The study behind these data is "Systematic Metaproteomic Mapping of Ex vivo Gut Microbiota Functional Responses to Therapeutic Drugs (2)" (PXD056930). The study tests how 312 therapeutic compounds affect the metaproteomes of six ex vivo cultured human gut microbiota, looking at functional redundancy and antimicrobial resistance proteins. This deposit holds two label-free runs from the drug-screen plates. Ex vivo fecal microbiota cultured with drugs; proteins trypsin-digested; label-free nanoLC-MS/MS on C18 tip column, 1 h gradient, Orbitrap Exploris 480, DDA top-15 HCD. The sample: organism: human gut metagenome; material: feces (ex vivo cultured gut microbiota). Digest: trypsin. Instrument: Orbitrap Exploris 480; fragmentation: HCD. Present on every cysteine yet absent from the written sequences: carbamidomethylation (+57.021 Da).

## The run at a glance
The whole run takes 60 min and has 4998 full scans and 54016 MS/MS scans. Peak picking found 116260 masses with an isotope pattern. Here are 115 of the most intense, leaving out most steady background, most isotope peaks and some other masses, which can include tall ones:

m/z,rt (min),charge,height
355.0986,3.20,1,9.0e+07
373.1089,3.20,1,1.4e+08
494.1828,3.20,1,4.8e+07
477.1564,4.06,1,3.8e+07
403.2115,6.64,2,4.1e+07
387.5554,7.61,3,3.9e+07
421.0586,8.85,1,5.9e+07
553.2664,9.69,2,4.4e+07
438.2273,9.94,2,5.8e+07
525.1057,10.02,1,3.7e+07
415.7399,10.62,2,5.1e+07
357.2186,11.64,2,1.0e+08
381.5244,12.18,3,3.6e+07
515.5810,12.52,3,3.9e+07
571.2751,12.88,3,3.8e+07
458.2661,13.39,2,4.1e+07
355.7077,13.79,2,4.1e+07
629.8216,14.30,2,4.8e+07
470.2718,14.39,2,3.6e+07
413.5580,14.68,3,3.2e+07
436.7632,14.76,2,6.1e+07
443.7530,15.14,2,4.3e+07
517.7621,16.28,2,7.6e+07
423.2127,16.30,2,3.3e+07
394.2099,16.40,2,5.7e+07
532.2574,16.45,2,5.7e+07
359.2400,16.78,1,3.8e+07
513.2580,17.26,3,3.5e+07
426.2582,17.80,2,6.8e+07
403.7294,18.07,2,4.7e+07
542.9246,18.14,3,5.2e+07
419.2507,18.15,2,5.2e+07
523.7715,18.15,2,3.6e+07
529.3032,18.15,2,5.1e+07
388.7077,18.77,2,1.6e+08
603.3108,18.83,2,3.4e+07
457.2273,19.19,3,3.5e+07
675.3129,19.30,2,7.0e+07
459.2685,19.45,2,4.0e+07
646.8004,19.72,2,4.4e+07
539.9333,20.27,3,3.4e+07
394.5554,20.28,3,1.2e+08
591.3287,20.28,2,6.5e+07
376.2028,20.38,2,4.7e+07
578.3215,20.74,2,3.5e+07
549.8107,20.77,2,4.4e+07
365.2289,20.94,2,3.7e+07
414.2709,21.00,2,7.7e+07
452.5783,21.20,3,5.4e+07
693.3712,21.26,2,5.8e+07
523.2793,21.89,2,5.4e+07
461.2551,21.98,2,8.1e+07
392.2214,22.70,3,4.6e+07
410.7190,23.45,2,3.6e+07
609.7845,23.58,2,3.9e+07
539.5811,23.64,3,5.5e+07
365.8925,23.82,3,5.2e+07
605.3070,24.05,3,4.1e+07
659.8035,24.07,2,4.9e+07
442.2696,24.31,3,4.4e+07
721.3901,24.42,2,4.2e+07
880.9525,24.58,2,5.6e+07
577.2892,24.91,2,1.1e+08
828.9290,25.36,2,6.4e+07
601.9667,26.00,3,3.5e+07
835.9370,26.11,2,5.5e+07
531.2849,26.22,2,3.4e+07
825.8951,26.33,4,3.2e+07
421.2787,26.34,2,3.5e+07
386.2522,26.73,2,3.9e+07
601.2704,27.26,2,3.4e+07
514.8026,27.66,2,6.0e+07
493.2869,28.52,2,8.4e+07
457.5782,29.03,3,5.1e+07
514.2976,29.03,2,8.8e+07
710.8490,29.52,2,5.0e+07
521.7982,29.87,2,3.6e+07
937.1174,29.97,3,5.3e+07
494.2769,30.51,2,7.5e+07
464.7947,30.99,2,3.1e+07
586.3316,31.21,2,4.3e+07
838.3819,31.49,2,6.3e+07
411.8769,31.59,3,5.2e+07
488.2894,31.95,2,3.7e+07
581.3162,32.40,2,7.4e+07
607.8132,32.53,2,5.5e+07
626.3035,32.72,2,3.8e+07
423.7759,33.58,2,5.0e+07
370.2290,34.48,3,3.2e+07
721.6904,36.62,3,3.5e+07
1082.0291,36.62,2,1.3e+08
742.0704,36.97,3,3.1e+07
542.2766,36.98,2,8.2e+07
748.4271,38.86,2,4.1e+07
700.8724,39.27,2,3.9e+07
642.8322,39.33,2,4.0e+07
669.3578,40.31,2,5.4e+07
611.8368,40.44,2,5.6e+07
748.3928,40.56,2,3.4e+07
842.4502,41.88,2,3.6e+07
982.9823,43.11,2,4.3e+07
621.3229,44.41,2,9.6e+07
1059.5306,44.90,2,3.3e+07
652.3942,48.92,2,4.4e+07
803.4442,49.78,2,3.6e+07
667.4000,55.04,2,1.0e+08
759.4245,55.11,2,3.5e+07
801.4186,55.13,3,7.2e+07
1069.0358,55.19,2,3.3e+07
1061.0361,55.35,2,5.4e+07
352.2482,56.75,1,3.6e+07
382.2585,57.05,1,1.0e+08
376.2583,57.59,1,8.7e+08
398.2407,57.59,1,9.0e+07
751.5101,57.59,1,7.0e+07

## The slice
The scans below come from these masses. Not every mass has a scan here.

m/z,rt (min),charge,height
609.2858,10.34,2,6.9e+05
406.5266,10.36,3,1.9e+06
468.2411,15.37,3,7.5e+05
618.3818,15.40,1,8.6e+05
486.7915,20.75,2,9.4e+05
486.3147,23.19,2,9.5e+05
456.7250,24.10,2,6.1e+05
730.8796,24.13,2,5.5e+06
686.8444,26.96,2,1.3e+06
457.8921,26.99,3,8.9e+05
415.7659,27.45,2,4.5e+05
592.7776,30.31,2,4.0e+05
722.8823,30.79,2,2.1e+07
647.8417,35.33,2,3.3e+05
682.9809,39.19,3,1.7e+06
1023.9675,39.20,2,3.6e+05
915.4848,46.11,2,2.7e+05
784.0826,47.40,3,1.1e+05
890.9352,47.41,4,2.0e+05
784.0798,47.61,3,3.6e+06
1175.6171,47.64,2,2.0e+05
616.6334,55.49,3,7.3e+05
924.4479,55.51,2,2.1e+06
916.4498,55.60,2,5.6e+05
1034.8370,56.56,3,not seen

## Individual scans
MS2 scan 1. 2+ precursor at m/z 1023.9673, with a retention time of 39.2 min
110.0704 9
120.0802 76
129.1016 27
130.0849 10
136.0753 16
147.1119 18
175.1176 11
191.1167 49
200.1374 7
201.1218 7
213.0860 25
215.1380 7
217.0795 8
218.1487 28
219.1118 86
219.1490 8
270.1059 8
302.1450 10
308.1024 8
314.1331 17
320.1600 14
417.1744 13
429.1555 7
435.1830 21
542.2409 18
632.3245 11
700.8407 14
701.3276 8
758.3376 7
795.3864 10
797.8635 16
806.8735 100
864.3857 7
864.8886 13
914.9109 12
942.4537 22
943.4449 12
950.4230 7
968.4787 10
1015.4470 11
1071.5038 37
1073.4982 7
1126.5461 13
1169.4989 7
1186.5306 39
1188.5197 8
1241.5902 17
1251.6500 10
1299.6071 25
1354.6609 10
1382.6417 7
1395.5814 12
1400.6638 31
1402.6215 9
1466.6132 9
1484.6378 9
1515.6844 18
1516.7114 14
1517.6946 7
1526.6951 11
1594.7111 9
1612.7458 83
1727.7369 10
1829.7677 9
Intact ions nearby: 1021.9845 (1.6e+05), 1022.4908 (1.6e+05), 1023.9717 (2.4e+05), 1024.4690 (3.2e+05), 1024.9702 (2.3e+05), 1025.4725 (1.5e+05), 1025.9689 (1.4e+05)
Assignments: 147.11 y1 +K, 218.15 y2 +A, 632.32 y5 +REE, 795.39 y6 +Y, 942.45 y7 +F, 1071.50 y8 +E, 1186.53 y9 +D, 1299.61 y10 +L, 1400.66 y11 +T, 700.84 y11++, 1515.68 y12 +D, 758.34 y12++, 1612.75 y13 +P, 806.87 y13++, 1727.74 y14 +D, 864.39 y14++, 914.91 y15++ +T, 950.42 y16++ +A, 219.11 b2 +FA, 320.16 b3 +T, 435.18 b4 +D, 1829.77 b15, 129.10 y1-H2O, 130.08 y1-NH3, 200.14 y2-H2O, 201.12 y2-NH3, 1169.50 y9-NH3, 1382.64 y11-H2O, 1594.71 y13-H2O, 797.86 y13-H2O++, 302.15 b3-H2O, 417.17 b4-H2O, 191.12 a2, 1015.45 prec-NH3++, 213.09 internal DP, 215.14 internal TL, 217.08 internal TD, 314.13 internal TDP, 429.16 internal TDPD, 542.24 internal PDTLD, 120.08 imm F, 136.08 imm Y, 864.89 y14++ 13C
Proposed peptides:
  FATDPDTLDEFYREEAK | confident, 99%

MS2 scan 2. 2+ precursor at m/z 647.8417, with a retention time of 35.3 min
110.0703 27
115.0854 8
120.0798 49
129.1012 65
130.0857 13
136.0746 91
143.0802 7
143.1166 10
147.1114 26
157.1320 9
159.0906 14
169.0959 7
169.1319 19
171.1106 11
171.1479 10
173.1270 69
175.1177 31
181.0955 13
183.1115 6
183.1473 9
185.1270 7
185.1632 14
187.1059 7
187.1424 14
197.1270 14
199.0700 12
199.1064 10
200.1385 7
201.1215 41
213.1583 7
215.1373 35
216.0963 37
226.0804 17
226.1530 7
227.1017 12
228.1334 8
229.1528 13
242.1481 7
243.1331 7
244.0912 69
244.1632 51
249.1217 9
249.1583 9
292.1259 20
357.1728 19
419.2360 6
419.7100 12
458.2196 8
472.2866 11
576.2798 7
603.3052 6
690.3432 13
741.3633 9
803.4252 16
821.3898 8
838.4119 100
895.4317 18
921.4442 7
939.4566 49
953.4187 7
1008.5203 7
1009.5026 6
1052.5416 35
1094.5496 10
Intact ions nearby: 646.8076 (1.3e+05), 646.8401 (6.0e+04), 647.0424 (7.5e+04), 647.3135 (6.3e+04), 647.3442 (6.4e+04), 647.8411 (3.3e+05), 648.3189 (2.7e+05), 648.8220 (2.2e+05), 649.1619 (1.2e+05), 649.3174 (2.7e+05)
Assignments: 147.11 y1 +K, 244.16 y2 +P, 603.31 y5 +IMD, 690.34 y6 +S, 803.43 y7 +I, 1094.55 y9 +YQ, 201.12 b2 +TV, 129.10 y1-H2O, 130.09 y1-NH3, 226.15 y2-H2O, 183.11 b2-H2O, 173.13 a2, 136.07 imm Y
Proposed peptides:
  TVYQISIMDPK | confident, 99%
Likely also present: NEITPGNFTFR (2+, m/z 648.32): 175.12 y1, 244.09 b2, 357.17 b3, 458.22 b4, 741.36 y6, 838.41 y7, 939.46 y8, 1052.54 y9

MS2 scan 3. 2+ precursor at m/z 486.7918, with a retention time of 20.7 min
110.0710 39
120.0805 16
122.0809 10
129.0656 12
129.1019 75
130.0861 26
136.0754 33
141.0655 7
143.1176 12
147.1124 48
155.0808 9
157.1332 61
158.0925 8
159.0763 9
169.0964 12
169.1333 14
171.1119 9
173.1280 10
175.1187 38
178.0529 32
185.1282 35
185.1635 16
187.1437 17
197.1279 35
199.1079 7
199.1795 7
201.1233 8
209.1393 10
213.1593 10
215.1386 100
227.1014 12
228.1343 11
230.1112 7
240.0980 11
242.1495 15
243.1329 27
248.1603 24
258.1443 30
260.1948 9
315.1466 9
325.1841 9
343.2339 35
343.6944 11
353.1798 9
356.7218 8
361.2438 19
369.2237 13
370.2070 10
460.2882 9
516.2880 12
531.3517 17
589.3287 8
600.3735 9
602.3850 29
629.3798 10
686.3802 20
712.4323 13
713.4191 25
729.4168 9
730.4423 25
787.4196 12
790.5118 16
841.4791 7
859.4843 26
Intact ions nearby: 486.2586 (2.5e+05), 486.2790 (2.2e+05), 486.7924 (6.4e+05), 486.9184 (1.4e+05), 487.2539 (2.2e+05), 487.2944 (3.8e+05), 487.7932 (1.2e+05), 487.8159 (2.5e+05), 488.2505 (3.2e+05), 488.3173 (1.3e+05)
Assignments: 147.11 y1 +K, 248.16 y2 +T, 361.24 y3 +L, 531.35 y5 +GL, 602.39 y6 +A, 730.44 y7 +Q, 859.48 y8 +E, 243.13 b2 +IE, 129.10 y1-H2O, 130.09 y1-NH3, 343.23 y3-H2O, 712.43 y7-H2O, 713.42 y7-NH3, 356.72 y7-H2O++, 841.48 y8-H2O, 353.18 b3-H2O, 215.14 a2, 242.15 internal AGL, 370.21 internal QAGL
Proposed peptides:
  IEQAGLLTK | confident, 99%

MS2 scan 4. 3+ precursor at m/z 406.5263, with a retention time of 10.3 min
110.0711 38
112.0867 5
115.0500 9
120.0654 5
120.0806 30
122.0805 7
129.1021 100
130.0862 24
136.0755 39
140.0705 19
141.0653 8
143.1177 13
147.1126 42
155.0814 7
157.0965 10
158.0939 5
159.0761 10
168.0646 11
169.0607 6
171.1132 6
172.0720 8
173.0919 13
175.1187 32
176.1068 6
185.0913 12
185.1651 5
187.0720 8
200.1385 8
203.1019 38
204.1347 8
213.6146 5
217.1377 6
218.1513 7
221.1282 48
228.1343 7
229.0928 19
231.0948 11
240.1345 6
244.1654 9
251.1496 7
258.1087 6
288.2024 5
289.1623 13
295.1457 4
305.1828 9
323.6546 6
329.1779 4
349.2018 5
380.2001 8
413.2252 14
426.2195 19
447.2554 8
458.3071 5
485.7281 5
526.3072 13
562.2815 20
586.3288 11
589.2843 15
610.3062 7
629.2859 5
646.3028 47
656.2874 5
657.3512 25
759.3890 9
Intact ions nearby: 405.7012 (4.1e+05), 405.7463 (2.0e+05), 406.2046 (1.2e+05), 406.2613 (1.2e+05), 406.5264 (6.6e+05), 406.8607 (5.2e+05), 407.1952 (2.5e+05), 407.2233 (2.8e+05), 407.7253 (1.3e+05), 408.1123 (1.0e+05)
Assignments: 175.12 y1 +R, 289.16 y2 +N, 426.22 y3 +H, 213.61 y3++, 589.28 y4 +Y, 295.15 y4++, 646.30 y5 +G, 323.65 y5++, 759.39 y6 +L, 380.20 y6++, 231.09 b2 +TE, 629.29 b7, 158.09 y1-NH3, 485.73 y9-NH3++, 203.10 a2, 229.09 internal GGN, 110.07 imm H, 112.09 imm R-NH3, 136.08 imm Y
Proposed peptides:
  TEGGNLGYHNR | confident, 99%

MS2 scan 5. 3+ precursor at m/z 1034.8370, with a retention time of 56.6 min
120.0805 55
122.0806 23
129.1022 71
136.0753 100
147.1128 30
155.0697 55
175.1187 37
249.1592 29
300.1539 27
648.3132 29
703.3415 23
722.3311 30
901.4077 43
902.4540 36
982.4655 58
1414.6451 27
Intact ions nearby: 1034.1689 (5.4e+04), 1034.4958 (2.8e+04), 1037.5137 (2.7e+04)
Assignments: nothing assigned
Proposed peptides: no peptide assigned

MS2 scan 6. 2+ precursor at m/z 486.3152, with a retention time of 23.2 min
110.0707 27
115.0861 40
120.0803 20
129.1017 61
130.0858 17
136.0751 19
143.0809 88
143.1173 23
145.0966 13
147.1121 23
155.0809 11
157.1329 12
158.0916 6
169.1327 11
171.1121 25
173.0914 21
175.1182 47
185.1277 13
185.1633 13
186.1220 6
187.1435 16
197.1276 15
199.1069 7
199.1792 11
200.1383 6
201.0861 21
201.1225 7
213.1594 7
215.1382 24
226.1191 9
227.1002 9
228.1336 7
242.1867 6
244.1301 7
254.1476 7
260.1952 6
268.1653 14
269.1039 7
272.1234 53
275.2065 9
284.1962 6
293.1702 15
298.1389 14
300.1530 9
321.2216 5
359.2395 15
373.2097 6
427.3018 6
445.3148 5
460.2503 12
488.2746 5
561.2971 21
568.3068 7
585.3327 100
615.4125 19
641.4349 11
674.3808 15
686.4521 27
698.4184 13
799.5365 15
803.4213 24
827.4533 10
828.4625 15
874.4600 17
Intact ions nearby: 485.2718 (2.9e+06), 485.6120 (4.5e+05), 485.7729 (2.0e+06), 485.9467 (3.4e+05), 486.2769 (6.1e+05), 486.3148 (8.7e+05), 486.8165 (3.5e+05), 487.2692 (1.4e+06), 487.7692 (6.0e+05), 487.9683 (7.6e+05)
Assignments: 147.11 y1 +K, 275.21 y2 +K, 445.31 y4 +GL, 615.41 y6 +GL, 686.45 y7 +A, 799.54 y8 +L, 173.09 b2 +AT, 129.10 y1-H2O, 130.09 y1-NH3, 427.30 y4-H2O, 155.08 b2-H2O, 268.17 b3-H2O, 145.10 a2
Proposed peptides:
  ATLAGLGLKK | confident, 99%
Likely also present: AAEIPEAIR (2+, m/z 485.27): 143.08 b2, 175.12 y1, 272.12 b3, 359.24 y3, 585.33 y5, 698.42 y6, 827.45 y7

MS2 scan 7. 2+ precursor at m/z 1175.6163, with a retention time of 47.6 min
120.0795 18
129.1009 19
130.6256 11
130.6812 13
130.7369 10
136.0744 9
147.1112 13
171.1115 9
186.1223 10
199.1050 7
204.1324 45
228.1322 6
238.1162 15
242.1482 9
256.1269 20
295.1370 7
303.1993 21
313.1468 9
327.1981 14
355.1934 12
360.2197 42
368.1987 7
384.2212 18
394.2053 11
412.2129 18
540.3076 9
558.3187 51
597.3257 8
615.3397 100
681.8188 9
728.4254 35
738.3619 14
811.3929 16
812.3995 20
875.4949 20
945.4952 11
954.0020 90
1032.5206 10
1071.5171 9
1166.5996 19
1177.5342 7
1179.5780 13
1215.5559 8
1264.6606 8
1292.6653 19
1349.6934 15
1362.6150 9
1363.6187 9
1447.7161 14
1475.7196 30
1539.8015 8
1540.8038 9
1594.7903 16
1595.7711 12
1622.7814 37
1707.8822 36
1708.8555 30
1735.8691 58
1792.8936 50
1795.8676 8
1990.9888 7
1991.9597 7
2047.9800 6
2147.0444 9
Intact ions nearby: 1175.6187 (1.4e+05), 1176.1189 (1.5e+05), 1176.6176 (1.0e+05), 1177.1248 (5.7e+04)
Assignments: 147.11 y1 +K, 204.13 y2 +G, 303.20 y3 +V, 360.22 y4 +G, 558.32 y6 +PT, 615.34 y7 +G, 728.43 y8 +L, 875.49 y9 +F, 1539.80 y15, 954.00 y18++ +PNR, 242.15 b3 +AGL, 811.39 b8, 1071.52 b10 +PY, 1215.56 b12 +GS, 1362.62 b13 +F, 681.82 b13++, 1475.72 b14 +L, 738.36 b14++, 1622.78 b15 +F, 1735.87 b16 +L, 1792.89 b17 +G, 1990.99 b19 +PT, 2047.98 b20 +G, 2147.04 b21 +V, 129.10 y1-H2O, 186.12 y2-H2O, 540.31 y6-H2O, 597.33 y7-H2O, 945.50 y18-NH3++, 1447.72 a14, 1594.79 a15, 1166.60 prec-H2O++, 171.11 internal GL, 199.11 internal PT, 238.12 internal GPT-H2O, 256.13 internal GPT, 313.15 internal GPTG, 355.19 internal PTGV, 368.20 internal PNR, 412.21 internal PTGVG, 120.08 imm F, 136.07 imm Y, 1363.62 b13 13C, 1540.80 y15 13C
Proposed peptides:
  AGLSDPNRPYGSFLFLGPTGVGK | confident, 99%

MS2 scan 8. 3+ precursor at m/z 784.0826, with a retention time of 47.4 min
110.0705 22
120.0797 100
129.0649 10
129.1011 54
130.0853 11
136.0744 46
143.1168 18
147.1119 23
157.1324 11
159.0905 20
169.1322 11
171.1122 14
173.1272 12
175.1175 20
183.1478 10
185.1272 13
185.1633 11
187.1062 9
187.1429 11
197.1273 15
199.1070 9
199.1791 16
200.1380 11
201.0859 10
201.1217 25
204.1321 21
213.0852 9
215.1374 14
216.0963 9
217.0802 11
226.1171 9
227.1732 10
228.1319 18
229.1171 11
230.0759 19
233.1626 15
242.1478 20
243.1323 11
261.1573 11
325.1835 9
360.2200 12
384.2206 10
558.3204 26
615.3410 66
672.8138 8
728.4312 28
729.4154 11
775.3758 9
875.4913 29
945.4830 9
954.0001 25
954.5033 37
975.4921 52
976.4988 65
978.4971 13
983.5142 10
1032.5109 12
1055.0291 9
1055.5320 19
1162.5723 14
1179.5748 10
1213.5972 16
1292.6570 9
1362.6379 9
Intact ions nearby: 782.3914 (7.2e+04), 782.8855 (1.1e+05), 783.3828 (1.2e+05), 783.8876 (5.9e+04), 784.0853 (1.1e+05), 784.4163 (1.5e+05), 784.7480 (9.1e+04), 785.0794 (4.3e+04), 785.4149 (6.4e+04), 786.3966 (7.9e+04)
Same neutral mass as scan 7, at another charge and at about the same time. The peaks in common include scan 7's y1, y2, y4, y6, y7, y8, y9 and y18++.
Assignments: 147.11 y1 +K, 204.13 y2 +G, 360.22 y4 +GV, 558.32 y6 +PT, 615.34 y7 +G, 728.43 y8 +L, 875.49 y9 +F, 954.00 y18++, 1055.03 y20++ +SD, 129.06 b2 +AG, 242.15 b3 +L, 1362.64 b13, 945.48 b18++, 129.10 y1-H2O, 130.09 y1-NH3, 187.11 y2-NH3, 672.81 b13-H2O++, 120.08 imm F, 136.07 imm Y, 954.50 y18++ 13C, 1055.53 y20++ 13C
Proposed peptides:
  AGLSDPNRPYGSFLFLGPTGVGK | probable, 90%

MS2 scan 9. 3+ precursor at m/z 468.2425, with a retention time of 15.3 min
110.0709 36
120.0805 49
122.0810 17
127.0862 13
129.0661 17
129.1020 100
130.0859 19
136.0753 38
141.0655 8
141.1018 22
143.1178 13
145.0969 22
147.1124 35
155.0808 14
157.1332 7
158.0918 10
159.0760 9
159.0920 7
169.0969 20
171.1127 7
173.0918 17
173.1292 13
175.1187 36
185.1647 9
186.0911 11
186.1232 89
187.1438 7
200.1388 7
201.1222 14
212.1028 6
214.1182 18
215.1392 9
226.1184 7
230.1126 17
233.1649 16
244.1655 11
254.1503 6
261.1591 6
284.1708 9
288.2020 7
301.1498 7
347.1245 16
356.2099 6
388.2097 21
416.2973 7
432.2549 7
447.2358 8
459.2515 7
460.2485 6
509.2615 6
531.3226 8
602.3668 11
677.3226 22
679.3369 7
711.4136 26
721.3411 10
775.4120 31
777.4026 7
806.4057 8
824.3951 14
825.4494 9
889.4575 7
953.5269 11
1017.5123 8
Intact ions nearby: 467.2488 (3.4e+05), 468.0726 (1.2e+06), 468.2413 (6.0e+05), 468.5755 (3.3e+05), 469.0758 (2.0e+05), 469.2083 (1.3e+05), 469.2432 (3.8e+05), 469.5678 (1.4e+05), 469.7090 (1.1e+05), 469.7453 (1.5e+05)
Assignments: 175.12 y1 +R, 416.30 y3 +LK, 531.32 y4 +D, 775.41 y6 +PM[Oxidation], 388.21 y6++, 889.46 y7 +N, 1017.51 y9 +GA, 509.26 y9++, 214.12 b2 +NV, 158.09 y1-NH3, 200.14 y3-NH3++, 711.41 y6-CH4SO, 356.21 y6-CH4SO++, 186.12 a2, 212.10 internal TAG-H2O, 230.11 internal TAG, 301.15 internal TAGA
Proposed peptides:
  NVTAGANPM[Oxidation]DLKR | confident, 99%

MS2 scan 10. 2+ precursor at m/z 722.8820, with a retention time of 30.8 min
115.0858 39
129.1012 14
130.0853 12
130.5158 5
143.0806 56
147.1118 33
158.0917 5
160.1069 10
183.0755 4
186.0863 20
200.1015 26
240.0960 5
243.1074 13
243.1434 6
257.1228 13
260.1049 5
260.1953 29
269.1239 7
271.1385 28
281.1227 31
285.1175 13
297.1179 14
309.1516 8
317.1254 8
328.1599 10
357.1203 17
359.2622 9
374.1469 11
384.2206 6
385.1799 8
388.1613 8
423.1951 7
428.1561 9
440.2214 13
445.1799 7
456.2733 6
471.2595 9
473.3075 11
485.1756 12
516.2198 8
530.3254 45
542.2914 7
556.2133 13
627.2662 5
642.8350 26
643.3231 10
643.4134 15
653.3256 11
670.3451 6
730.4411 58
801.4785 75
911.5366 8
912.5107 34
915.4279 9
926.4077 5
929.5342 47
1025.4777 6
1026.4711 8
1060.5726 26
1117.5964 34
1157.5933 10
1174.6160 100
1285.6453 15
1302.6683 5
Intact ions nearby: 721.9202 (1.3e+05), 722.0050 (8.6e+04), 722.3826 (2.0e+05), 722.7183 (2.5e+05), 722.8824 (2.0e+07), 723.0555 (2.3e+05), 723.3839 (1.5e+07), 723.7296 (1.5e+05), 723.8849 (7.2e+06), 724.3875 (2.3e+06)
Assignments: 147.11 y1 +K, 260.20 y2 +I, 359.26 y3 +V, 473.31 y4 +N, 530.33 y5 +G, 643.41 y6 +L, 730.44 y7 +S, 801.48 y8 +A, 929.53 y9 +Q, 1060.57 y10 +M, 1117.60 y11 +G, 1174.62 y12 +G, 1302.67 y13 +Q, 143.08 b2 +AA, 271.14 b3 +Q, 328.16 b4 +G, 385.18 b5 +G, 516.22 b6 +M, 915.43 b10, 129.10 y1-H2O, 130.09 y1-NH3, 912.51 y9-NH3, 1157.59 y12-NH3, 1285.65 y13-NH3, 642.84 y13-H2O++, 643.32 y13-NH3++, 115.09 a2, 243.14 a3, 158.09 internal QG-CO, 186.09 internal QG, 200.10 internal AQ, 243.11 internal QGG, 257.12 internal AQG, 260.10 internal MQ, 317.13 internal GMQ, 374.15 internal QGGM, 384.22 internal LGNV, 388.16 internal GMQA
Proposed peptides:
  AAQGGMQASLGNVIK | confident, 99%

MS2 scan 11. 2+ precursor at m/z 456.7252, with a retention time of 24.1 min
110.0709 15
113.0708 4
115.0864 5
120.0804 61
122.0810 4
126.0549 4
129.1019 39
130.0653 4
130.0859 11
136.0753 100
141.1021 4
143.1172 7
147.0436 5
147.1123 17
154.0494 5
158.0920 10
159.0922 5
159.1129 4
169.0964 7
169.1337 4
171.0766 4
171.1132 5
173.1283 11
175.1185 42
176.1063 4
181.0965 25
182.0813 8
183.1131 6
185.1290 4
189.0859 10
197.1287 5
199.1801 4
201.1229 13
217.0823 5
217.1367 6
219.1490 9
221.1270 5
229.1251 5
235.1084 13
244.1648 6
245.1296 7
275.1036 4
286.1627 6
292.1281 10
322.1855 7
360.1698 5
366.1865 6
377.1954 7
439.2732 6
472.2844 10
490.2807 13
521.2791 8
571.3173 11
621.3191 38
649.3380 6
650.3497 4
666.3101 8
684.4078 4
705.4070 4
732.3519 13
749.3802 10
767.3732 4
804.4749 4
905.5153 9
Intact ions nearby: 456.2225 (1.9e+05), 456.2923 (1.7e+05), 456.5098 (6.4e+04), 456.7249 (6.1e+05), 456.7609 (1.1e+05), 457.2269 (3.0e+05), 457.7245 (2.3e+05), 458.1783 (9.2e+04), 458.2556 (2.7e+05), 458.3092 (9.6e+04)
Assignments: 175.12 y1 +R, 377.20 y3 +MA, 490.28 y4 +I, 621.32 y5 +M, 749.38 y6 +Q, 292.13 b2 +YQ, 158.09 y1-NH3, 360.17 y3-NH3, 732.35 y6-NH3, 275.10 b2-NH3, 136.08 imm Y
Proposed peptides:
  YQMIMAR | confident, 99%

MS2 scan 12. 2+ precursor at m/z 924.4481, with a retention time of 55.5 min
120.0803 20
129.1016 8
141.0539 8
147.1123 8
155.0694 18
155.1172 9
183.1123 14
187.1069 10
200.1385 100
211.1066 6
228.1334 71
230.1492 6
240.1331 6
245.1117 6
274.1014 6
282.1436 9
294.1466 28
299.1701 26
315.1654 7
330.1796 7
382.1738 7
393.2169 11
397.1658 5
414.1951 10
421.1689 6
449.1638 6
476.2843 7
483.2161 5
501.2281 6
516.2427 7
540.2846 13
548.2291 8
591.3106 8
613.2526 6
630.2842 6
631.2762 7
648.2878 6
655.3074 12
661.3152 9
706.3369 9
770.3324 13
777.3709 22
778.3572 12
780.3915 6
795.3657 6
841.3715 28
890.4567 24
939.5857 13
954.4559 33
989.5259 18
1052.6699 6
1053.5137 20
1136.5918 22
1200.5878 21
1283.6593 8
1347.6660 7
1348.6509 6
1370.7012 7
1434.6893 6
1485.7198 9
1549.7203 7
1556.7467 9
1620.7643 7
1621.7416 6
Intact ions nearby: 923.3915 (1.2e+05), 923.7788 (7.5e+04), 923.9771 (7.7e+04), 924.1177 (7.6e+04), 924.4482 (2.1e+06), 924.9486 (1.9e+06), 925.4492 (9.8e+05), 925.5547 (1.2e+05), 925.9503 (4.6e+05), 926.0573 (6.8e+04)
Assignments: 147.11 y1 +K, 294.15 y2 +M[Oxidation], 393.22 y3 +V, 540.28 y4 +F, 655.31 y5 +D, 770.33 y6 +D, 841.37 y7 +A, 954.46 y8 +I, 1053.51 y9 +V, 1200.59 y10 +F, 1347.67 y11 +F, 1434.69 y12 +S, 1549.72 y13 +D, 1620.76 y14 +A, 228.13 b2 +NL, 299.17 b3 +A, 414.20 b4 +D, 501.23 b5 +S, 648.29 b6 +F, 795.37 b7 +F, 129.10 y1-H2O, 230.15 y2-CH4SO, 476.28 y4-CH4SO, 591.31 y5-CH4SO, 706.34 y6-CH4SO, 777.37 y7-CH4SO, 890.46 y8-CH4SO, 989.53 y9-CH4SO, 1136.59 y10-CH4SO, 1283.66 y11-CH4SO, 1370.70 y12-CH4SO, 1485.72 y13-CH4SO, 1556.75 y14-CH4SO, 211.11 b2-NH3, 282.14 b3-NH3, 397.17 b4-NH3, 483.22 b5-H2O, 630.28 b6-H2O, 631.28 b6-NH3, 200.14 a2, 274.10 internal ADS, 382.17 internal SFF, 421.17 internal ADSF, 449.16 internal ADDF, 120.08 imm F
Proposed peptides:
  NLADSFFVIADDFVM[Oxidation]K | confident, 99%

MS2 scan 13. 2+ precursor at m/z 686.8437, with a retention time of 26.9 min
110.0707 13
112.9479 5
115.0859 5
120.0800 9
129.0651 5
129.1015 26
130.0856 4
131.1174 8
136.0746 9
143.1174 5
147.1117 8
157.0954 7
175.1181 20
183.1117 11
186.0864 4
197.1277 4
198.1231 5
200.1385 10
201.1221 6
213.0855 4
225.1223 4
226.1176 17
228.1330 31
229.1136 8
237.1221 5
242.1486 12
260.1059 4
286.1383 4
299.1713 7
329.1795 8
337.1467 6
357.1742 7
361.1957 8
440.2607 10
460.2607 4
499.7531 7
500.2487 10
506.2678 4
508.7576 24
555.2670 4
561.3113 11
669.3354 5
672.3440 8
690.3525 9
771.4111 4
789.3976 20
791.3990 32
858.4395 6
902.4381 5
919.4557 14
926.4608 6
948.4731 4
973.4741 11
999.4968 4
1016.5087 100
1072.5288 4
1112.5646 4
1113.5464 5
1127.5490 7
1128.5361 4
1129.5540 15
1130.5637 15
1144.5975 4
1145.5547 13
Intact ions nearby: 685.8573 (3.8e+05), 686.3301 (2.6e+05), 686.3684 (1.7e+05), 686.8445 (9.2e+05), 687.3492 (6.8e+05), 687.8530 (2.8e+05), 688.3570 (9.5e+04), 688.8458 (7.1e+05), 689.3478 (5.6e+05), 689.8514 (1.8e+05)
Assignments: 175.12 y1 +R, 506.27 y4 +PYA, 789.40 y6 +PW, 926.46 y7 +H, 1112.56 y9 +SV, 260.11 b2 +MQ, 110.07 imm H, 136.07 imm Y
Proposed peptides:
  MQSVHPWPYAR via the M+1 peak | possible, 55%

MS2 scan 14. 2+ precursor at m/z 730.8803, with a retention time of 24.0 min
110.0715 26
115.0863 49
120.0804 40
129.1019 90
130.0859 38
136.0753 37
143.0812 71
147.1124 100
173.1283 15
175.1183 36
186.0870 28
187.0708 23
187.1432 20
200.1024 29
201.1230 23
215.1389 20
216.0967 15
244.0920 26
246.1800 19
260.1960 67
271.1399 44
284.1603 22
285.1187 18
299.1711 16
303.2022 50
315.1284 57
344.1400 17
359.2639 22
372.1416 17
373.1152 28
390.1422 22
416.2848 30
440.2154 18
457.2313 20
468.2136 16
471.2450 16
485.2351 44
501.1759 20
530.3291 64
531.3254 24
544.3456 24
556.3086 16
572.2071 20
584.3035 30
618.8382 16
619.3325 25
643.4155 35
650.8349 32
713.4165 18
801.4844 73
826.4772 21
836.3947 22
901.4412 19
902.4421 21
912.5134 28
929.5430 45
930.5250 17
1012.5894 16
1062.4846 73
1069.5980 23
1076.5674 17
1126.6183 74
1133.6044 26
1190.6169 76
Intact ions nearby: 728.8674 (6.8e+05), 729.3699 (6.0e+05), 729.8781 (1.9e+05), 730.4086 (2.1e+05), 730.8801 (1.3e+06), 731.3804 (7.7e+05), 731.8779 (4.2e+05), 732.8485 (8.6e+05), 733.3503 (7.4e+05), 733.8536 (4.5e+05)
Compared with scan 10, this peptide measures about 16.00 Da heavier. Recurring here: scan 10's b3, y1, y2, y3, y5, y6, y8 and y9. Moved by the same mass: that scan's y10 to 1076.57, y11 to 1133.60, y12 to 1190.62.
Assignments: 147.11 y1 +K, 260.20 y2 +I, 359.26 y3 +V, 530.33 y5 +GN, 643.42 y6 +L, 801.48 y8 +AS, 929.54 y9 +Q, 1076.57 y10 +M[Oxidation], 1133.60 y11 +G, 1190.62 y12 +G, 143.08 b2 +AA, 271.14 b3 +Q, 129.10 y1-H2O, 130.09 y1-NH3, 713.42 y7-NH3, 912.51 y9-NH3, 1069.60 y11-CH4SO, 1126.62 y12-CH4SO, 650.83 y13-H2O++, 115.09 a2, 390.14 internal QGGM[Oxidation]
Proposed peptides:
  AAQGGM[Oxidation]QASLGNVIK | confident, 99%

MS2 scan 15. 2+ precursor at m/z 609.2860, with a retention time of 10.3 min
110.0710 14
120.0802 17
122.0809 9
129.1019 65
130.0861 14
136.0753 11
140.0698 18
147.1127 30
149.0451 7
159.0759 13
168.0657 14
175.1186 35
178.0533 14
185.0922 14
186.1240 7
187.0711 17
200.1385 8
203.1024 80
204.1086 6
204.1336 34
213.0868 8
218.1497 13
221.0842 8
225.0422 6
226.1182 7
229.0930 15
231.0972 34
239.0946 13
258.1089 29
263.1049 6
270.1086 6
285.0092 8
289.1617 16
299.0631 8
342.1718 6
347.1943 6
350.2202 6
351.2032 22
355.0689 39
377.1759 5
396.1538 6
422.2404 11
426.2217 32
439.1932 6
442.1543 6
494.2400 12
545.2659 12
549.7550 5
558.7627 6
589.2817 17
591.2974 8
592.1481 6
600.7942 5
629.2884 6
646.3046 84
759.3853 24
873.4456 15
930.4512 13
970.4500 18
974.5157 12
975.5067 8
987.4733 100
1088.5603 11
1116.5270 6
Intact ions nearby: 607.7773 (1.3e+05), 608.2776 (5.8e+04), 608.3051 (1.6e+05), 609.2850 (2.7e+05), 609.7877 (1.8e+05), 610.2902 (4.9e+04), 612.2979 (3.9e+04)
The same neutral mass as scan 4, in a different charge state and at about the same time. Shared peaks include scan 4's b2, b7, y1, y2, y3, y4, y5 and y6.
Assignments: 175.12 y1 +R, 289.16 y2 +N, 426.22 y3 +H, 589.28 y4 +Y, 646.30 y5 +G, 759.39 y6 +L, 930.45 y8 +GN, 987.47 y9 +G, 494.24 y9++, 1116.53 y10 +E, 558.76 y10++, 231.10 b2 +TE, 629.29 b7, 970.45 y9-NH3, 549.76 y10-H2O++, 213.09 b2-H2O, 270.11 b3-H2O, 442.15 b5-NH3, 203.10 a2, 159.08 internal EG-CO, 187.07 internal EG, 229.09 internal GGN, 110.07 imm H, 136.08 imm Y
Proposed peptides:
  TEGGNLGYHNR | confident, 99%

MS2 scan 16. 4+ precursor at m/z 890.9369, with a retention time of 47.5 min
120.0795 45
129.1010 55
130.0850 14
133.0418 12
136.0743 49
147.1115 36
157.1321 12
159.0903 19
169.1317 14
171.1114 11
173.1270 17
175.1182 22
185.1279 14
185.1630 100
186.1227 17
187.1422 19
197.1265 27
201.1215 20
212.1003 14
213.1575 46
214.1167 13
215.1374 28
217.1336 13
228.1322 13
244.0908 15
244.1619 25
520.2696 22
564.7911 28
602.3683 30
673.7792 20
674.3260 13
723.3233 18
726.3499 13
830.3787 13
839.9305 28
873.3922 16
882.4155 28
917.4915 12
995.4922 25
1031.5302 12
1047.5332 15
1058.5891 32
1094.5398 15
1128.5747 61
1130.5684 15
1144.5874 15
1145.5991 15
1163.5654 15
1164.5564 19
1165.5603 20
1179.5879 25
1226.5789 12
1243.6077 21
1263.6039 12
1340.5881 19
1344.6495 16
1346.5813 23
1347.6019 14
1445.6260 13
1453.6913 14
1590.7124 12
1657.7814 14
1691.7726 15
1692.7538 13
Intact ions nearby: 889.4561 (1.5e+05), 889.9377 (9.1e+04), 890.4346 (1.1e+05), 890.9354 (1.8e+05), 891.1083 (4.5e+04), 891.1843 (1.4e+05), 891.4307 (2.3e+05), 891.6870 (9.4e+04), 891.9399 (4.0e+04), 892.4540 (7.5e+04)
Assignments: 147.11 y1 +K, 602.37 y5, 917.49 y7 +WE, 1031.53 y8 +N, 1128.57 y9 +P, 564.79 y9++, 1243.61 y10 +D, 1344.65 y11 +T, 1590.71 y13 +DM, 1691.77 y14 +T, 213.16 b2 +IV, 1657.78 b16, 129.10 y1-H2O, 130.09 y1-NH3, 1226.58 y10-NH3, 185.16 a2, 244.09 internal AGD, 159.09 imm W
Proposed peptides:
  IVDSAAEMDRVQAGDVLVTDMTDPNWEPVMKK | probable, 90%

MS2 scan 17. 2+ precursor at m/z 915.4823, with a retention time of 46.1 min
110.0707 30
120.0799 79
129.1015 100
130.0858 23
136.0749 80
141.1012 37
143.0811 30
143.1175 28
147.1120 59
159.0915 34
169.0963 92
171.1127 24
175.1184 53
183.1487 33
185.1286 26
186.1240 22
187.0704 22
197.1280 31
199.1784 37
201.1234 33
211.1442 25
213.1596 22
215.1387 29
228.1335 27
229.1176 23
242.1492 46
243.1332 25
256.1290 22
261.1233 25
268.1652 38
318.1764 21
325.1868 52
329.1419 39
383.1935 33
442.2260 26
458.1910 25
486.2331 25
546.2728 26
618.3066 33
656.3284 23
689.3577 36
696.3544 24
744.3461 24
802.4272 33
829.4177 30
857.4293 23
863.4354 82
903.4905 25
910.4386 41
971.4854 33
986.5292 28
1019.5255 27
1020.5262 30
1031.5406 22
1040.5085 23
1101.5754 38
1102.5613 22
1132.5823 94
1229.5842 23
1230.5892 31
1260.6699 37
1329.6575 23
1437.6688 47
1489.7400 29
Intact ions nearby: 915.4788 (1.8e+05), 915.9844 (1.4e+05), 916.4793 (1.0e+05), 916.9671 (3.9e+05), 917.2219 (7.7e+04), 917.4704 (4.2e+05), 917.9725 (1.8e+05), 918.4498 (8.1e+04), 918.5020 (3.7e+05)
Assignments: 147.11 y1 +K, 318.18 y3 +NG, 863.44 y8, 1019.53 y10 +GV, 1260.67 y12 +LQ, 143.08 b2 +AA, 329.14 b4 +AD, 442.23 b5 +L, 129.10 y1-H2O, 130.09 y1-NH3, 186.12 a3, 120.08 imm F, 1020.53 y10 13C
Proposed peptides:
  AAADLQLQGVPAMFVNGK | probable, 90%

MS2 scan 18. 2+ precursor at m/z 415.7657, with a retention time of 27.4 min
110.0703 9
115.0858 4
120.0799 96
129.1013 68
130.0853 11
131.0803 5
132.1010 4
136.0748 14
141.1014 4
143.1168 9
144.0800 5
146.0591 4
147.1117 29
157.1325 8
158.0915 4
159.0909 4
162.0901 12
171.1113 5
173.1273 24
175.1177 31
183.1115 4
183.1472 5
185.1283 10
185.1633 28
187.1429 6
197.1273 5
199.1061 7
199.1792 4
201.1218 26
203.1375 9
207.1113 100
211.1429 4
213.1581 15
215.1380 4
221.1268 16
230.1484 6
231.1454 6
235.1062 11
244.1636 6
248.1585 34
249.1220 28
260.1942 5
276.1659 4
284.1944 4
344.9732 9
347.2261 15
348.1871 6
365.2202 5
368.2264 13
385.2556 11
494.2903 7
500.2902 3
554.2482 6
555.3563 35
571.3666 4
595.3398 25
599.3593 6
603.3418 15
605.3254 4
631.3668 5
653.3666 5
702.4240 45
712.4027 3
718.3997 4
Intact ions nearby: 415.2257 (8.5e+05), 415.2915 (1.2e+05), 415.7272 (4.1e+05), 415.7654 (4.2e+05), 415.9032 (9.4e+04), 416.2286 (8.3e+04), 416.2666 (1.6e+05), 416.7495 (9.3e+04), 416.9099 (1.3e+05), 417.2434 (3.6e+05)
Assignments: 175.12 y1 +R, 385.26 y3 +PI, 555.36 y5 +GL, 702.42 y6 +F, 276.17 b2 +KF, 158.09 y1-NH3, 368.23 y3-NH3, 120.08 imm F
Proposed peptides:
  KFGLPIR | probable, 85%

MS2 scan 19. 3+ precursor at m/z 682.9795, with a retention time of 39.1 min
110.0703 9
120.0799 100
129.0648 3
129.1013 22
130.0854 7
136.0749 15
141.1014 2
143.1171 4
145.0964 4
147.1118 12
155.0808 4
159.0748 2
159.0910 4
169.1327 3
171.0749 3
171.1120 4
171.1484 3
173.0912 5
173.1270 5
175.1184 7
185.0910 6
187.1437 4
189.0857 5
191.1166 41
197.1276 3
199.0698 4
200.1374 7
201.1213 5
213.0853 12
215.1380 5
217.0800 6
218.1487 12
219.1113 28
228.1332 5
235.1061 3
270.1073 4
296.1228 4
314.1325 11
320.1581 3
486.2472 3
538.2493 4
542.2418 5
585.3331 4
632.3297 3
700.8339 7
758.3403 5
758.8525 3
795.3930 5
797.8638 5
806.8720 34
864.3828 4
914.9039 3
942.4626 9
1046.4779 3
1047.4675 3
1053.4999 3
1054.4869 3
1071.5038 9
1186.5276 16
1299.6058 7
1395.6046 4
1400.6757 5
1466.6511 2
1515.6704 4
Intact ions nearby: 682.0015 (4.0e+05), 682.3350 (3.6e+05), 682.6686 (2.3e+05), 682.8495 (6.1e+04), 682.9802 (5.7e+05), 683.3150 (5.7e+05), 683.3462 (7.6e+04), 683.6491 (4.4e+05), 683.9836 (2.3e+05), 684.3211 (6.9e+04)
The same neutral mass as scan 1, in a different charge state and at about the same time. The peaks in common include scan 1's y10, y11, y11++, y12, y12++, y13++, y14++ and y15++.
Assignments: 147.11 y1 +K, 218.15 y2 +A, 632.33 y5 +REE, 795.39 y6 +Y, 942.46 y7 +F, 1071.50 y8 +E, 1186.53 y9 +D, 1299.61 y10 +L, 1400.68 y11 +T, 700.83 y11++, 1515.67 y12 +D, 758.34 y12++, 806.87 y13++ +P, 864.38 y14++ +D, 914.90 y15++ +T, 219.11 b2 +FA, 320.16 b3 +T, 129.10 y1-H2O, 130.09 y1-NH3, 200.14 y2-H2O, 201.12 y2-NH3, 1053.50 y8-H2O, 1054.49 y8-NH3, 797.86 y13-H2O++, 191.12 a2, 145.10 internal AT-CO, 155.08 internal AT-H2O, 173.09 internal AT, 185.09 internal DP-CO, 187.14 internal TL-CO, 189.09 internal TD-CO, 197.13 internal TL-H2O, 199.07 internal TD-H2O, 213.09 internal DP, 215.14 internal TL, 217.08 internal TD, 296.12 internal TDP-H2O, 314.13 internal TDP, 542.24 internal PDTLD, 120.08 imm F, 136.07 imm Y
Proposed peptides:
  FATDPDTLDEFYREEAK | confident, 99%

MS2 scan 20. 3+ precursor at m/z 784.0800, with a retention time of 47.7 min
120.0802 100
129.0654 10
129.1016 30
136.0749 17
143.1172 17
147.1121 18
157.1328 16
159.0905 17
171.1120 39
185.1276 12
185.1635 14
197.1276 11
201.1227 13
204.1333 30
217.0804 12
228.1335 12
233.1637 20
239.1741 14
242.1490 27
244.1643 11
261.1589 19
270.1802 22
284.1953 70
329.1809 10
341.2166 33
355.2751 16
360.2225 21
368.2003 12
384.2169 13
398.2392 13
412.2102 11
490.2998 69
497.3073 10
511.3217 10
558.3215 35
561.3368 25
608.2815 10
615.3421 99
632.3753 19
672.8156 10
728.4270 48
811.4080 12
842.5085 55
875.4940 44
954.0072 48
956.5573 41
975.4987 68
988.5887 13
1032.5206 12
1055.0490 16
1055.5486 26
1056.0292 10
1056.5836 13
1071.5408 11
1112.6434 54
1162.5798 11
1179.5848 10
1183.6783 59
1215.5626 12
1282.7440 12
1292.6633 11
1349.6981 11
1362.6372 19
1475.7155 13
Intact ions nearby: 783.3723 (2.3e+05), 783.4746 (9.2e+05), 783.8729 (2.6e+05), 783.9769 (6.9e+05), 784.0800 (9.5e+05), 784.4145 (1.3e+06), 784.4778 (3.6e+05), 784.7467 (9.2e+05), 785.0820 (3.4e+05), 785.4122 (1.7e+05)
The same neutral mass as scan 7, at another charge and at about the same time. Recurring here: scan 7's y1, y2, y4, y6, y7, y8, y9 and y18++.
Assignments: 147.11 y1 +K, 204.13 y2 +G, 360.22 y4 +GV, 558.32 y6 +PT, 615.34 y7 +G, 728.43 y8 +L, 875.49 y9 +F, 954.01 y18++, 129.07 b2 +AG, 242.15 b3 +L, 329.18 b4 +S, 811.41 b8, 1215.56 b12, 1362.64 b13 +F, 1475.72 b14 +L, 129.10 y1-H2O, 672.82 b13-H2O++, 368.20 internal PNR, 120.08 imm F, 136.07 imm Y
Proposed peptides:
  AGLSDPNRPYGSFLFLGPTGVGK | confident, 99%

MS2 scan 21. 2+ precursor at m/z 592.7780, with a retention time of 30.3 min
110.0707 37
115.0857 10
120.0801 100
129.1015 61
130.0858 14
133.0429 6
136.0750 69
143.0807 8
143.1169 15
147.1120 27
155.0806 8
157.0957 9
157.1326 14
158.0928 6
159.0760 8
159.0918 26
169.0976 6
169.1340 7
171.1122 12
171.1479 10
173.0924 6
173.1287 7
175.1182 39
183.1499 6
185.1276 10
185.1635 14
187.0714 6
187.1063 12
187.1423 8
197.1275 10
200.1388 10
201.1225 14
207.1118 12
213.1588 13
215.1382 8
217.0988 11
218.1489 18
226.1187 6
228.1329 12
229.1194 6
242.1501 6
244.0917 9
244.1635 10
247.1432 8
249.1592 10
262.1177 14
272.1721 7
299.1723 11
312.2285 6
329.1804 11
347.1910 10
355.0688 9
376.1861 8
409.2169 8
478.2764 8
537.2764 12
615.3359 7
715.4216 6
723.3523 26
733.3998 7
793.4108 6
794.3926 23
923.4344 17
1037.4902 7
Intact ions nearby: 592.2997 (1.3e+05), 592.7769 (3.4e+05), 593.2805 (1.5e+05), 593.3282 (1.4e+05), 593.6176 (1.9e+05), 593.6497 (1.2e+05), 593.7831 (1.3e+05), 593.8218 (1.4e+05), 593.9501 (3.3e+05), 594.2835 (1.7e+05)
Assignments: 175.12 y1 +R, 409.22 y3 +AY, 537.28 y4 +Q, 723.35 y5 +W, 794.39 y6 +A, 923.43 y7 +E, 262.12 b2 +FN, 158.09 y1-NH3, 120.08 imm F, 136.08 imm Y, 159.09 imm W
Proposed peptides:
  FNEAWQAYR | confident, 99%

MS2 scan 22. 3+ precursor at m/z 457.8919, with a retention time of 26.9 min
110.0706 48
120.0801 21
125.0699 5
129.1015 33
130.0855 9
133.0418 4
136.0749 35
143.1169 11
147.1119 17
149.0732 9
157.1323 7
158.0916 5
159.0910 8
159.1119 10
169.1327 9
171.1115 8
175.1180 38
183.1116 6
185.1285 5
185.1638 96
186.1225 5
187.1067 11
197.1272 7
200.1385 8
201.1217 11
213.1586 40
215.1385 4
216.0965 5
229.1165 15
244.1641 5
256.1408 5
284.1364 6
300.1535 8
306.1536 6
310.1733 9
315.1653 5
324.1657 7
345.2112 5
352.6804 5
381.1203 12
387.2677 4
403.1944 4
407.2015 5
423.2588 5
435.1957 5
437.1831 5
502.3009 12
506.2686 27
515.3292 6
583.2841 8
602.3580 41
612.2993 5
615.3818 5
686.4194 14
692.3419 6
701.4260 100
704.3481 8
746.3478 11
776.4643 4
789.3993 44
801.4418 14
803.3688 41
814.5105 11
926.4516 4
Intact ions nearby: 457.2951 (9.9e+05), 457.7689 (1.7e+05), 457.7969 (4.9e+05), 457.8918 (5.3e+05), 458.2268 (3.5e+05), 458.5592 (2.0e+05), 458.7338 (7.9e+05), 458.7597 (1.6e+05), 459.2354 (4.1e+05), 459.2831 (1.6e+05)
Assignments: 175.12 y1 +R, 506.27 y4 +PYA, 692.34 y5 +W, 789.40 y6 +P, 926.45 y7 +H, 158.09 y1-NH3, 612.30 y10-NH3++, 306.15 internal SVH-H2O, 315.17 internal QSV, 324.17 internal SVH, 110.07 imm H, 136.07 imm Y, 159.09 imm W
Proposed peptides:
  MQSVHPWPYAR | confident, 99%

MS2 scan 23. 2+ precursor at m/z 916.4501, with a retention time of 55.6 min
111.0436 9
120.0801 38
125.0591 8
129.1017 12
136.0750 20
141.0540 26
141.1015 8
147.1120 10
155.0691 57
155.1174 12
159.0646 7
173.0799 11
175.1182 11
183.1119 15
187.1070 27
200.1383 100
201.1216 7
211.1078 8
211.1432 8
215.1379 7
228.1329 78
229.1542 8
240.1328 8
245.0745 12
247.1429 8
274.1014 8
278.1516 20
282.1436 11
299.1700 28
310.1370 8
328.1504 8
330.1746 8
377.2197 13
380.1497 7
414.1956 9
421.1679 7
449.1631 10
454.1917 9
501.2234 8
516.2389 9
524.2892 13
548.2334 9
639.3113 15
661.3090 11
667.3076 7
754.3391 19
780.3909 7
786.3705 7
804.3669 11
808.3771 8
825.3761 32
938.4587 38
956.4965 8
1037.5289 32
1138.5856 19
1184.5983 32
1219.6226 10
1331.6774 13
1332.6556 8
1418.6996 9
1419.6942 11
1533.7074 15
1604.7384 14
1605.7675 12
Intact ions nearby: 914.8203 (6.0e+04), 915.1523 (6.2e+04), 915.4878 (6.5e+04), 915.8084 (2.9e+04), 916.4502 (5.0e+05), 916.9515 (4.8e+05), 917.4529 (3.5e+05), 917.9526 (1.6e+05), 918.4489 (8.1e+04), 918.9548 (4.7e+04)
Against scan 12, the neutral mass is about 16.00 Da lighter. The peaks in common include that scan's b2, b3, b4, b5 and y1. Shifted by that mass: that scan's y2 to 278.15, y3 to 377.22, y4 to 524.29, y5 to 639.31, y6 to 754.34.
Assignments: 147.11 y1 +K, 278.15 y2 +M, 377.22 y3 +V, 524.29 y4 +F, 639.31 y5 +D, 754.34 y6 +D, 825.38 y7 +A, 938.46 y8 +I, 1037.53 y9 +V, 1184.60 y10 +F, 1418.70 y12 +SF, 1533.71 y13 +D, 228.13 b2 +NL, 299.17 b3 +A, 414.20 b4 +D, 501.22 b5 +S, 129.10 y1-H2O, 211.11 b2-NH3, 282.14 b3-NH3, 200.14 a2, 247.14 internal FV, 274.10 internal ADS, 421.17 internal ADSF, 449.16 internal ADDF, 120.08 imm F, 1419.69 y12 13C
Proposed peptides:
  NLADSFFVIADDFVMK | confident, 99%

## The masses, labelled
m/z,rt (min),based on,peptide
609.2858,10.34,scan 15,TEGGNLGYHNR
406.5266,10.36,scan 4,TEGGNLGYHNR
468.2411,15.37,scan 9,NVTAGANPM[Oxidation]DLKR
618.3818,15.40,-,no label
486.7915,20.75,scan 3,IEQAGLLTK
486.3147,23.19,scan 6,ATLAGLGLKK
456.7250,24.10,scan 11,YQMIMAR
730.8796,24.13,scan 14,AAQGGM[Oxidation]QASLGNVIK
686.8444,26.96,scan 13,MQSVHPWPYAR via the M+1 peak (uncertain)
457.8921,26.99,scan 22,MQSVHPWPYAR
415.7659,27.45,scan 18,KFGLPIR
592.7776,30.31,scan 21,FNEAWQAYR
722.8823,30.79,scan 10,AAQGGMQASLGNVIK
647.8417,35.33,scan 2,TVYQISIMDPK
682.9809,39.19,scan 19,FATDPDTLDEFYREEAK
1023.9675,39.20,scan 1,FATDPDTLDEFYREEAK
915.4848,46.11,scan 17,AAADLQLQGVPAMFVNGK
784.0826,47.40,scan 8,AGLSDPNRPYGSFLFLGPTGVGK
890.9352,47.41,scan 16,IVDSAAEMDRVQAGDVLVTDMTDPNWEPVMKK
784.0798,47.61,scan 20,AGLSDPNRPYGSFLFLGPTGVGK
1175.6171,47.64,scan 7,AGLSDPNRPYGSFLFLGPTGVGK
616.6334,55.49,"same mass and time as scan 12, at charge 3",NLADSFFVIADDFVM[Oxidation]K
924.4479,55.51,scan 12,NLADSFFVIADDFVM[Oxidation]K
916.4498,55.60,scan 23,NLADSFFVIADDFVMK
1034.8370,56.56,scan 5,no label